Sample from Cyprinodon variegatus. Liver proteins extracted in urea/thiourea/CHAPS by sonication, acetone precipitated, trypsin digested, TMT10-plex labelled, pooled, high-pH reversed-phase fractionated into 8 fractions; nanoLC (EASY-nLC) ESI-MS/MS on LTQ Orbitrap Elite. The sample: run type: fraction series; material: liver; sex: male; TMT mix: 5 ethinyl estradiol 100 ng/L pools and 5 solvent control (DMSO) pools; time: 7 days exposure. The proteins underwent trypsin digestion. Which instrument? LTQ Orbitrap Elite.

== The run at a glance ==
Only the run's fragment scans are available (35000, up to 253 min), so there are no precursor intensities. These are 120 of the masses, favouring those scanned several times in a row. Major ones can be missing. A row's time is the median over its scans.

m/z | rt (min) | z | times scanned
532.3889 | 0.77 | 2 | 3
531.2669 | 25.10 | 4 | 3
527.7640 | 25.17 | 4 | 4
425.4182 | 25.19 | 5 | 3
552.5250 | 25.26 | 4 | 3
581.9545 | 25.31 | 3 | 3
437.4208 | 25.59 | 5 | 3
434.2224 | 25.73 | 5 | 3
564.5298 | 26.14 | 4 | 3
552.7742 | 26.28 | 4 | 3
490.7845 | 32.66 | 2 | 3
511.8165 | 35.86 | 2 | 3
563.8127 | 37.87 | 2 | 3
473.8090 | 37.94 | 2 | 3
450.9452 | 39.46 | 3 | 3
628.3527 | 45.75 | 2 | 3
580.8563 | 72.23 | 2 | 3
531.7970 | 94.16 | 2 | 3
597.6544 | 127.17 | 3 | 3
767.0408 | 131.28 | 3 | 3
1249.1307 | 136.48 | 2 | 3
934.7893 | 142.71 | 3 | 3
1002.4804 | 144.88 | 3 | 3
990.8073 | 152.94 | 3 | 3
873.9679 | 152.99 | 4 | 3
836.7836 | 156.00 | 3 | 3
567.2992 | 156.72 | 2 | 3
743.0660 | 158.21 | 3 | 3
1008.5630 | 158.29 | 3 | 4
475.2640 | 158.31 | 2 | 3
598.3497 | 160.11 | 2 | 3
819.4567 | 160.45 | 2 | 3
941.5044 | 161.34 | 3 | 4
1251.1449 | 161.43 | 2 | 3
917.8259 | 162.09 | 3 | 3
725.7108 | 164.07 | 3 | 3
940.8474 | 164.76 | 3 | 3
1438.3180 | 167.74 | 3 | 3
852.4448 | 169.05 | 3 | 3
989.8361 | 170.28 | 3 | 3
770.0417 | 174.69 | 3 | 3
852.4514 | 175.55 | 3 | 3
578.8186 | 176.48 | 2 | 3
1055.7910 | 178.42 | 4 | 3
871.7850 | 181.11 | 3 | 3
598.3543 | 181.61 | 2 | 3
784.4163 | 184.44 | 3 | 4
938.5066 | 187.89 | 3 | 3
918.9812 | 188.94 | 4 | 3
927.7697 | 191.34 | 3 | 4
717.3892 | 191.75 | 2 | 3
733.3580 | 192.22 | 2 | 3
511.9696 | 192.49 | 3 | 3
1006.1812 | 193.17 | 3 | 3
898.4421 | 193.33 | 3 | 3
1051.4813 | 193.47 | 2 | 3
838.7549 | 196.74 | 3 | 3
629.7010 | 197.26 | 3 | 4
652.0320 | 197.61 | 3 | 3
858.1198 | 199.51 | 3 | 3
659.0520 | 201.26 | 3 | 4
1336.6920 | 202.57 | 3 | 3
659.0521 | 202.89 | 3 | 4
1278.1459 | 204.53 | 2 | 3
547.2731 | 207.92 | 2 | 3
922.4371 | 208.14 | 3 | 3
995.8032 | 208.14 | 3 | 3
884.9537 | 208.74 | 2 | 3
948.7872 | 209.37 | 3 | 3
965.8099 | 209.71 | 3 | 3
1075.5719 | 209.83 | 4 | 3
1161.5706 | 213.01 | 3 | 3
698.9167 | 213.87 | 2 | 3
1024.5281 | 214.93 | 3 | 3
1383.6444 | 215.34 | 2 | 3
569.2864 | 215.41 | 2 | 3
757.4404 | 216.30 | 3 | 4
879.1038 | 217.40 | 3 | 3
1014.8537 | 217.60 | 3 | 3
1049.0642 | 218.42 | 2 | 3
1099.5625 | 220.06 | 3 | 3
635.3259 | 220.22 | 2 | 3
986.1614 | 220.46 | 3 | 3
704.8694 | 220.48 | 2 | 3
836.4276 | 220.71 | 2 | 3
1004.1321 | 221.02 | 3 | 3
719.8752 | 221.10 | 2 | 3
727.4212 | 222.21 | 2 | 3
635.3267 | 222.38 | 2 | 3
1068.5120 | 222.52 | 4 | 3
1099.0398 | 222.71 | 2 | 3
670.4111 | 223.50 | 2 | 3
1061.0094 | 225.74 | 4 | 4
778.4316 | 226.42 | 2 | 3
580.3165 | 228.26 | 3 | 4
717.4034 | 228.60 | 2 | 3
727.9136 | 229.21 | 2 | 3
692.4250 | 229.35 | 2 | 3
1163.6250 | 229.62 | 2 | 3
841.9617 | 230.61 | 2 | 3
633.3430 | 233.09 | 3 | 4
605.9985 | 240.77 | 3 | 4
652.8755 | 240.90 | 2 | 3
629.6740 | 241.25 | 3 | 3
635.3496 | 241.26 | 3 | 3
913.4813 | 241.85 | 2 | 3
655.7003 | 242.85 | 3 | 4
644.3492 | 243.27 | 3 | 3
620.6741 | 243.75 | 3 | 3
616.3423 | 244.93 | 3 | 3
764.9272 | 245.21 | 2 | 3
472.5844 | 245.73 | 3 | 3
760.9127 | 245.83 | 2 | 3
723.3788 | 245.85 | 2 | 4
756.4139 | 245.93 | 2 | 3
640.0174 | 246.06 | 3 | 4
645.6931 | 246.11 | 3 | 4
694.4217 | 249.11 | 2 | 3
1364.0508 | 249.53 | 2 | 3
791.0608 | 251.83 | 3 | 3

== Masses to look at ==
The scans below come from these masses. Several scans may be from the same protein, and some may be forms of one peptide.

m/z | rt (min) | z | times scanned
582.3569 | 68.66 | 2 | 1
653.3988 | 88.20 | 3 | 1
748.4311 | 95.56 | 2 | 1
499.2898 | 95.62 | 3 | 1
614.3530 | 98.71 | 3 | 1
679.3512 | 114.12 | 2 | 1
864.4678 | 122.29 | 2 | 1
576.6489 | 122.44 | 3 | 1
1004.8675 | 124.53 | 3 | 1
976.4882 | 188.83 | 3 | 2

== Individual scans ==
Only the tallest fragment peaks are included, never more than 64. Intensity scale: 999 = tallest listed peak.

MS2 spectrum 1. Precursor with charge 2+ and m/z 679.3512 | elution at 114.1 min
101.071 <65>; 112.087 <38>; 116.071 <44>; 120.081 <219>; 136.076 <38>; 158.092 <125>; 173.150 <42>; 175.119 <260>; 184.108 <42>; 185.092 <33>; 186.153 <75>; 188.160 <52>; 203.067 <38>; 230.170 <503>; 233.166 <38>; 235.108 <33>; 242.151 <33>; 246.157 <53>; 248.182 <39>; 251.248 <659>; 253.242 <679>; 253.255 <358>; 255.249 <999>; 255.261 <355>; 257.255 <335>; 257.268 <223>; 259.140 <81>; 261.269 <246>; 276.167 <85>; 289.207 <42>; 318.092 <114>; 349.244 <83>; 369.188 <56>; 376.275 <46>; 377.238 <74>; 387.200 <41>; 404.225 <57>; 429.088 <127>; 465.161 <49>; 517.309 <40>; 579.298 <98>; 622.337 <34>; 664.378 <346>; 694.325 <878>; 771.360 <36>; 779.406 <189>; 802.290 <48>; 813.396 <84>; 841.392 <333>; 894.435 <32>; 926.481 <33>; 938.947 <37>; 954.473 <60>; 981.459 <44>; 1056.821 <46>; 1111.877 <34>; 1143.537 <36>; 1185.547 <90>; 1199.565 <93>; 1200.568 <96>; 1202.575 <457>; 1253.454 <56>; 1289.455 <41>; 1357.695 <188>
Potential peptides: {"[TMT6plex]-FSDDFIQTR": 0.99}
From: PX domain-containing protein (A0A3Q2D7D6)
Explained peaks:
mz,ion
101.071,imm(Q)
112.087,imm(R-NH3)
120.081,imm(F)
158.092,y_1-NH3
175.119,y_1
230.170,cleaved tag
259.140,y_2-NH3
276.167,y_2
318.092,internal SDD
349.244,a_1
377.238,b_1
387.200,y_3-NH3
404.225,y_3
465.161,internal SDDF
517.309,y_4
579.298,b_3
664.378,y_5
694.325,b_4
779.406,y_6
813.396,a_5
841.392,b_5
894.435,y_7
926.481,a_6
954.473,b_6
981.459,y_8
1357.695,parent

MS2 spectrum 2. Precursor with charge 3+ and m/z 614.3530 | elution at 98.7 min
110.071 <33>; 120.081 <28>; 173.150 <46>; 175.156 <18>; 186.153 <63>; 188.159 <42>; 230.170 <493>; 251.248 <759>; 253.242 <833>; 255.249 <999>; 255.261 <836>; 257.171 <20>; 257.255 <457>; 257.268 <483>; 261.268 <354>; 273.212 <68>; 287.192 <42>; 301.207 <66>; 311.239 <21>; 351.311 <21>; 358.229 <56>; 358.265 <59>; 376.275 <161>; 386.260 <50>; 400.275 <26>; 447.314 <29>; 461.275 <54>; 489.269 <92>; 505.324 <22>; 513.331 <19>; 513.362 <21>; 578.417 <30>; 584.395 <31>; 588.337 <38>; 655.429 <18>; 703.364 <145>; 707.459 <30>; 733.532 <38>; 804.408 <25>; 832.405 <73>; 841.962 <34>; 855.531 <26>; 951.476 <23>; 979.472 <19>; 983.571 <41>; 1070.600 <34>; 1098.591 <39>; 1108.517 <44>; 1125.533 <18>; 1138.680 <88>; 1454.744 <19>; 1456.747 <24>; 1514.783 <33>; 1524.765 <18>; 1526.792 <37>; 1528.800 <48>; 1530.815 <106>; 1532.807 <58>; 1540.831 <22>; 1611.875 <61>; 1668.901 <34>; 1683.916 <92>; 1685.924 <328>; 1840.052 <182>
Potential peptides: {"[TMT6plex]-AGMVDEFEK[TMT6plex]K[TMT6plex]": 0.90}
From: ATP synthase subunit d, mitochondrial (A0A3Q2EHS2)
Explained peaks:
mz,ion
120.081,imm(F)
230.170,cleaved tag
273.212,a_1
301.207,b_1
358.229,b_2
358.265,y_1-H2O
376.275,y_1
461.275,a_3
489.269,b_3
505.324,y_4++
588.337,b_4
703.364,b_5
733.532,y_2
804.408,a_6
832.405,b_6
951.476,a_7
979.472,b_7
1108.517,b_8
1138.680,y_5
1540.831,y_9

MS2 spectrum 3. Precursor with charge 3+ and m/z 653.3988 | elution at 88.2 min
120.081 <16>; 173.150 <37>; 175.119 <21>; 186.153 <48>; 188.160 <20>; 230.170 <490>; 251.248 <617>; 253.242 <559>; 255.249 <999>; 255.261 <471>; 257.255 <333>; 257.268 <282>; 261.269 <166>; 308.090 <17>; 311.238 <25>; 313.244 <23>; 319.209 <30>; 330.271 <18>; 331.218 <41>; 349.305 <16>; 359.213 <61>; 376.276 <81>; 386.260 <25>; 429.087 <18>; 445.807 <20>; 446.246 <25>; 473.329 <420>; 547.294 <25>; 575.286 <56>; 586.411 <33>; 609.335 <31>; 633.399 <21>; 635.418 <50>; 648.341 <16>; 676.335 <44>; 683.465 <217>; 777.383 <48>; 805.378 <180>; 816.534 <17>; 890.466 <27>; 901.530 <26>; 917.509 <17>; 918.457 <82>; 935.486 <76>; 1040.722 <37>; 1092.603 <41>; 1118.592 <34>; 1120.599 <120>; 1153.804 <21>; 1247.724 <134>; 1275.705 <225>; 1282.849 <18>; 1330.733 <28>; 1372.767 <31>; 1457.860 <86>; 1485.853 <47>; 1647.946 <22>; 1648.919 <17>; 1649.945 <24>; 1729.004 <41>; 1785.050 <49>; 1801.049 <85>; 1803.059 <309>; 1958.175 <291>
Potential peptides: {"[TMT6plex]-ESETELK[TMT6plex]PLPK[TMT6plex]": 0.99}
From: Alanine--tRNA ligase (AARS, A0A3Q2FR60)
Explained peaks:
mz,ion
230.170,cleaved tag
331.218,a_1
359.213,b_1
376.276,y_1
446.246,b_2
473.329,y_2
547.294,a_3
575.286,b_3
586.411,y_3
648.341,a_4
676.335,b_4
683.465,y_4
777.383,a_5
805.378,b_5
890.466,a_6
918.457,b_6
1040.722,y_5
1153.804,y_6
1247.724,a_7
1275.705,b_7
1282.849,y_7
1372.767,b_8
1457.860,a_9
1485.853,b_9
1958.175,parent

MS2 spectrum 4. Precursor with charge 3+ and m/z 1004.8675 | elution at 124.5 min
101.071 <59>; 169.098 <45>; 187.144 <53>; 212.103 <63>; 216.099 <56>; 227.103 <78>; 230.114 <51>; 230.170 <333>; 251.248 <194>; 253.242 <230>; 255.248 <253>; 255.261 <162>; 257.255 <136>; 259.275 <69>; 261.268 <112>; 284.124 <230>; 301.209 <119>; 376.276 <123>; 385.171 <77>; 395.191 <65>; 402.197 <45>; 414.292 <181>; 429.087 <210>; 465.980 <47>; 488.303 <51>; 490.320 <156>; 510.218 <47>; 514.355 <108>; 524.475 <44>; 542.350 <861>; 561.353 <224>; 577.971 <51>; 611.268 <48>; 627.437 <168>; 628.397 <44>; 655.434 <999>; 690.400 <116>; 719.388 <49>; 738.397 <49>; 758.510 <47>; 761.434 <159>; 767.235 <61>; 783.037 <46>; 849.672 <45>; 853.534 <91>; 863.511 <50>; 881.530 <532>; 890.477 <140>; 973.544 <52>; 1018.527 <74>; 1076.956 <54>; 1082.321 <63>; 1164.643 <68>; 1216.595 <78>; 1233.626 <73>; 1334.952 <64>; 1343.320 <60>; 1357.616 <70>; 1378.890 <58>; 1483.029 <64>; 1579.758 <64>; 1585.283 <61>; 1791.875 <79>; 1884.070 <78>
Potential peptides: {"[TMT6plex]-ALQIPEPADTQTATINTQEAEANK[TMT6plex]": 0.99}
From: ATP synthase subunit d, mitochondrial (A0A3Q2EHS2)
Explained peaks:
mz,ion
101.071,imm(Q)
169.098,internal PA
212.103,internal TQ-H2O
216.099,internal NT
227.103,internal PE
230.114,internal TQ
230.170,cleaved tag
284.124,internal PAD
301.209,b_1
376.276,y_1
385.171,internal PADT
395.191,internal PEPA
402.197,internal TQTA
414.292,b_2
490.320,y_2
510.218,internal PEPAD
514.355,a_3
542.350,b_3
561.353,y_3
611.268,internal PEPADT
627.437,a_4
655.434,b_4
690.400,y_4
761.434,y_5
853.534,a_6
863.511,b_6-H2O
881.530,b_6
890.477,y_6
1018.527,y_7
1164.643,b_9
1216.595,y_9-NH3
1233.626,y_9

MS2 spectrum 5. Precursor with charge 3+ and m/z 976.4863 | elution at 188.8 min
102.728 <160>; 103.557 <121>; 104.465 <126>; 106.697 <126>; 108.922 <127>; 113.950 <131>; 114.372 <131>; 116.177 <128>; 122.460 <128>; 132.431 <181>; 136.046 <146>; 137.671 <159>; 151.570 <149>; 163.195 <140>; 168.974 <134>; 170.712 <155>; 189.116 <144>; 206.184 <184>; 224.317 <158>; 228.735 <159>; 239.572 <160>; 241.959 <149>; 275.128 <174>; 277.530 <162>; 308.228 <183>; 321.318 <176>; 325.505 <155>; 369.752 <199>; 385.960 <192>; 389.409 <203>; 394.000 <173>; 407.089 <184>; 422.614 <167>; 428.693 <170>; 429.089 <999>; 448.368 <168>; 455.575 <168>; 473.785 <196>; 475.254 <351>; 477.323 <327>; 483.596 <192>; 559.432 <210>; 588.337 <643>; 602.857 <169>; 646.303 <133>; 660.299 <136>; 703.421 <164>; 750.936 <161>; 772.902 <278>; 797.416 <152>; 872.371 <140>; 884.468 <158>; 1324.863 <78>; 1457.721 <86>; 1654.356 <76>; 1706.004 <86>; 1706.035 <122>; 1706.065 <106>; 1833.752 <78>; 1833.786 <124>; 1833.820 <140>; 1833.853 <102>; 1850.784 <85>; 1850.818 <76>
Potential peptides: {"[TMT6plex]-NMIPFDQMTIEDLNDAFPETK[TMT6plex]": 0.60}
From: ATP synthase subunit d, mitochondrial (A0A3Q2EHS2), if the peptide is right
Explained peaks:
mz,ion
475.254,b_2
477.323,y_2
588.337,b_3
703.421,y_4

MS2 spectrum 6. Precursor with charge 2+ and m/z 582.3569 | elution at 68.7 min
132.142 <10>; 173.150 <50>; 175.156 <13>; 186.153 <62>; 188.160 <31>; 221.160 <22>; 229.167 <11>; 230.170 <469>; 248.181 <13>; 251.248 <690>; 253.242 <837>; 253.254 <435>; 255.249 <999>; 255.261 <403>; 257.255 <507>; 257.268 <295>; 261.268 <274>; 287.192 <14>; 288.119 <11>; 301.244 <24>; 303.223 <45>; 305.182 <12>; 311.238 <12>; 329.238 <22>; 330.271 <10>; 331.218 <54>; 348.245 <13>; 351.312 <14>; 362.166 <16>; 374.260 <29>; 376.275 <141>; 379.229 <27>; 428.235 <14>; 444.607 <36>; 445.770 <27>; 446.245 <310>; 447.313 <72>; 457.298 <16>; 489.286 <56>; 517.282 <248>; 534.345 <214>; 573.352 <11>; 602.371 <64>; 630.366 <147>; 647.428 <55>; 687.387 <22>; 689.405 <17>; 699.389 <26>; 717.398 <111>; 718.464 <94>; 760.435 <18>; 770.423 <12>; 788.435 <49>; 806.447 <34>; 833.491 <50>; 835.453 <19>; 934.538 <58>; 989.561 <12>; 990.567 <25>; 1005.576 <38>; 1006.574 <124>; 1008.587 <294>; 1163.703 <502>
Potential peptides: {"[TMT6plex]-TDAISAK[TMT6plex]": 0.99}
From: ATP synthase subunit d, mitochondrial (A0A3Q2EHS2)
Explained peaks:
mz,ion
230.170,cleaved tag
303.223,a_1
331.218,b_1
376.275,y_1
428.235,b_2-H2O
446.245,b_2
447.313,y_2
489.286,a_3
517.282,b_3
534.345,y_3
573.352,parent-H2O++
602.371,a_4
630.366,b_4
647.428,y_4
689.405,a_5
699.389,b_5-H2O
717.398,b_5
718.464,y_5
760.435,a_6
770.423,b_6-H2O
788.435,b_6
833.491,y_6
1163.703,parent

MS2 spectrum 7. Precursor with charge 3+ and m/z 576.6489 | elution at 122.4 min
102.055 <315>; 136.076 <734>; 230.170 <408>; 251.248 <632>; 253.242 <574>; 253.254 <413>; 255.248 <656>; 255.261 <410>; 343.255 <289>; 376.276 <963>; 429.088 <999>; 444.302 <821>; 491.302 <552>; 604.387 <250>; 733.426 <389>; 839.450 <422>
Potential peptides: {"[TMT6plex]-ITMYEQELDK[TMT6plex]": 0.99}
From: ATP synthase subunit d, mitochondrial (A0A3Q2EHS2)
Explained peaks:
mz,ion
102.055,imm(E)
136.076,imm(Y)
230.170,cleaved tag
343.255,b_1
376.276,y_1
444.302,b_2
491.302,y_2
604.387,y_3
733.426,y_4

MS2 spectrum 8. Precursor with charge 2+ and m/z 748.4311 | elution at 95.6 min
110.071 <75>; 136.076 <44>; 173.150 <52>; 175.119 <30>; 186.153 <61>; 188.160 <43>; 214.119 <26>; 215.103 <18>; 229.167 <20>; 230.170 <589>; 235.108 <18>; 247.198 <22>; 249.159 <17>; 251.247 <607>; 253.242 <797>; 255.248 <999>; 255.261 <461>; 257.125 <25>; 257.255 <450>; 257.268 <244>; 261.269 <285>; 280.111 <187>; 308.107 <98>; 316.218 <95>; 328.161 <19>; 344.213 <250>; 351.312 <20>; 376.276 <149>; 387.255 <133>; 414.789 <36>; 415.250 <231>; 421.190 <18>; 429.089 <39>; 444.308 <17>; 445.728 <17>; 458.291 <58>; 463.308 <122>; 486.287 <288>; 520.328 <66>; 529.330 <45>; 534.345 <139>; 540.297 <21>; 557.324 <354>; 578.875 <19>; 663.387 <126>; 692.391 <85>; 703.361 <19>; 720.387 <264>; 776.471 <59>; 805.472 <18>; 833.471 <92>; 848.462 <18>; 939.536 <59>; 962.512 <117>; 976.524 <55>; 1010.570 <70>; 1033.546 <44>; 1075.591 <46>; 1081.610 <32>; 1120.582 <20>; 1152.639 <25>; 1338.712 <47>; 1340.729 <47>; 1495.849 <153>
Potential peptides: {"[TMT6plex]-NAAAYIEASK[TMT6plex]": 0.99}
From: ATP synthase subunit d, mitochondrial (A0A3Q2EHS2)
Explained peaks:
mz,ion
136.076,imm(Y)
214.119,internal AAA
230.170,cleaved tag
316.218,a_1
344.213,b_1
376.276,y_1
387.255,a_2
415.250,b_2
458.291,a_3
463.308,y_2
486.287,b_3
529.330,a_4
534.345,y_3
540.297,b_4-NH3
557.324,b_4
663.387,y_4
692.391,a_5
703.361,b_5-NH3
720.387,b_5
776.471,y_5
805.472,a_6
833.471,b_6
939.536,y_6
962.512,b_7
1010.570,y_7
1033.546,b_8
1081.610,y_8
1120.582,b_9
1152.639,y_9
1495.849,parent

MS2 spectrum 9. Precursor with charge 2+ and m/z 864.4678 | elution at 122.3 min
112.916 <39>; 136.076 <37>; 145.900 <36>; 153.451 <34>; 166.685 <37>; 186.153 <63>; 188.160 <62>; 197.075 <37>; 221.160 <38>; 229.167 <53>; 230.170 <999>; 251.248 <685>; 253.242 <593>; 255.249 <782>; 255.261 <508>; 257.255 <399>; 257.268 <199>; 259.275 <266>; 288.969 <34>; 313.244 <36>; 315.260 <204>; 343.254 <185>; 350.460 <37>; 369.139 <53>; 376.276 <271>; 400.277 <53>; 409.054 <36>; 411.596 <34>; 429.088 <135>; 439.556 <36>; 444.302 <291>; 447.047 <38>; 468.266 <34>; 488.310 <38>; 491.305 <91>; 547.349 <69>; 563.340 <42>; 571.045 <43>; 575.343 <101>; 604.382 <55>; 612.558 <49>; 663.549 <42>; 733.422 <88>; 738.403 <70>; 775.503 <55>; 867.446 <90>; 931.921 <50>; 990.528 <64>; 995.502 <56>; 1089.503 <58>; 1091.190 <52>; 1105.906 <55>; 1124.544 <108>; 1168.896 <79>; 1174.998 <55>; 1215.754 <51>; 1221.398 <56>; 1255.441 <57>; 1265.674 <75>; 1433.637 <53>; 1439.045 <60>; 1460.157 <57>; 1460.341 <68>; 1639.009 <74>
The same neutral mass as scan 7, in a different charge state and at about the same time. The peaks in common include scan 7's b_1, b_2, y_1, y_2, y_3 and y_4.
Potential peptides: {"[TMT6plex]-ITMYEQELDK[TMT6plex]": 0.99}
From: ATP synthase subunit d, mitochondrial (A0A3Q2EHS2)
Explained peaks:
mz,ion
136.076,imm(Y)
230.170,cleaved tag
315.260,a_1
343.254,b_1
376.276,y_1
444.302,b_2
491.305,y_2
547.349,a_3
575.343,b_3
604.382,y_3
733.422,y_4
738.403,b_4
867.446,b_5
990.528,y_6
995.502,b_6
1124.544,b_7

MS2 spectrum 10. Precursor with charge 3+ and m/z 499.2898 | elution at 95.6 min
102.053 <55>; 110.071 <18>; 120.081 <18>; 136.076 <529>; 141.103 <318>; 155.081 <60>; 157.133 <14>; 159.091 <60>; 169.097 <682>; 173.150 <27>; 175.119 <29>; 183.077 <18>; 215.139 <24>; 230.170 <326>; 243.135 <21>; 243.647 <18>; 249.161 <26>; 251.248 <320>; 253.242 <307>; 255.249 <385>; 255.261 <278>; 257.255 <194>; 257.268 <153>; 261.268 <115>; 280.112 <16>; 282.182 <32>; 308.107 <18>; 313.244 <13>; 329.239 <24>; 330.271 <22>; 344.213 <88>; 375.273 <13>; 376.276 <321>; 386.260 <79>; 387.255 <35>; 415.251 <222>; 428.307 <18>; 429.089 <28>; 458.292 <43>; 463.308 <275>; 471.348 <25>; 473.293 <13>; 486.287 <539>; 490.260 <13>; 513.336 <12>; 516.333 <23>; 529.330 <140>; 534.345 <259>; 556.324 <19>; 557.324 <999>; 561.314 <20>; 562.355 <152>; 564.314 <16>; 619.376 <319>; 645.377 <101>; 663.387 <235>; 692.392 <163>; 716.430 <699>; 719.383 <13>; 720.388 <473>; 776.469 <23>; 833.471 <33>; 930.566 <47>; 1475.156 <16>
The same neutral mass as scan 8, in a different charge state and at about the same time. The peaks in common include that scan's b_4, b_5, b_6, y_1, y_2, y_3, y_4 and y_5.
Potential peptides: {"[TMT6plex]-NAAAYIEASK[TMT6plex]": 0.99}
From: ATP synthase subunit d, mitochondrial (A0A3Q2EHS2)
Explained peaks:
mz,ion
136.076,imm(Y)
215.139,internal IE-CO
230.170,cleaved tag
243.135,internal IE
344.213,b_1
376.276,y_1
387.255,a_2
415.251,b_2
458.292,a_3
463.308,y_2
486.287,b_3
516.333,y_3-H2O
529.330,a_4
534.345,y_3
557.324,b_4
645.377,y_4-H2O
663.387,y_4
692.392,a_5
720.388,b_5
776.469,y_5
833.471,b_6

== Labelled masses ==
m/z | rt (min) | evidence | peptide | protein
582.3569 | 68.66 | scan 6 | [TMT6plex]-TDAISAK[TMT6plex] | ATP synthase subunit d, mitochondrial (A0A3Q2EHS2)
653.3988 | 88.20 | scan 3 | [TMT6plex]-ESETELK[TMT6plex]PLPK[TMT6plex] | AARS
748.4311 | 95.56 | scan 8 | [TMT6plex]-NAAAYIEASK[TMT6plex] | ATP synthase subunit d, mitochondrial (A0A3Q2EHS2)
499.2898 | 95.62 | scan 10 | [TMT6plex]-NAAAYIEASK[TMT6plex] | ATP synthase subunit d, mitochondrial (A0A3Q2EHS2)
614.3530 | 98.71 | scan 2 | [TMT6plex]-AGMVDEFEK[TMT6plex]K[TMT6plex] | ATP synthase subunit d, mitochondrial (A0A3Q2EHS2)
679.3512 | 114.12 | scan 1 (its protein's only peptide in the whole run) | [TMT6plex]-FSDDFIQTR | PX domain-containing protein (A0A3Q2D7D6) (rests on one peptide)
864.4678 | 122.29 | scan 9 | [TMT6plex]-ITMYEQELDK[TMT6plex] | ATP synthase subunit d, mitochondrial (A0A3Q2EHS2)
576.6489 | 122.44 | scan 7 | [TMT6plex]-ITMYEQELDK[TMT6plex] | ATP synthase subunit d, mitochondrial (A0A3Q2EHS2)
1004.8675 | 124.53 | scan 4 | [TMT6plex]-ALQIPEPADTQTATINTQEAEANK[TMT6plex] | ATP synthase subunit d, mitochondrial (A0A3Q2EHS2)
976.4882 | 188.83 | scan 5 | [TMT6plex]-NMIPFDQMTIEDLNDAFPETK[TMT6plex] (uncertain) | ATP synthase subunit d, mitochondrial (A0A3Q2EHS2), if the peptide is right

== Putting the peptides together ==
- Scans 2, 4, 6, 7, 8, 9 and 10: 5 peptides of ATP synthase subunit d, mitochondrial (A0A3Q2EHS2). These scans cover residues 35-41, 64-73, 76-109 and 112-121 of its 161 residues. Scan 5 may belong here too.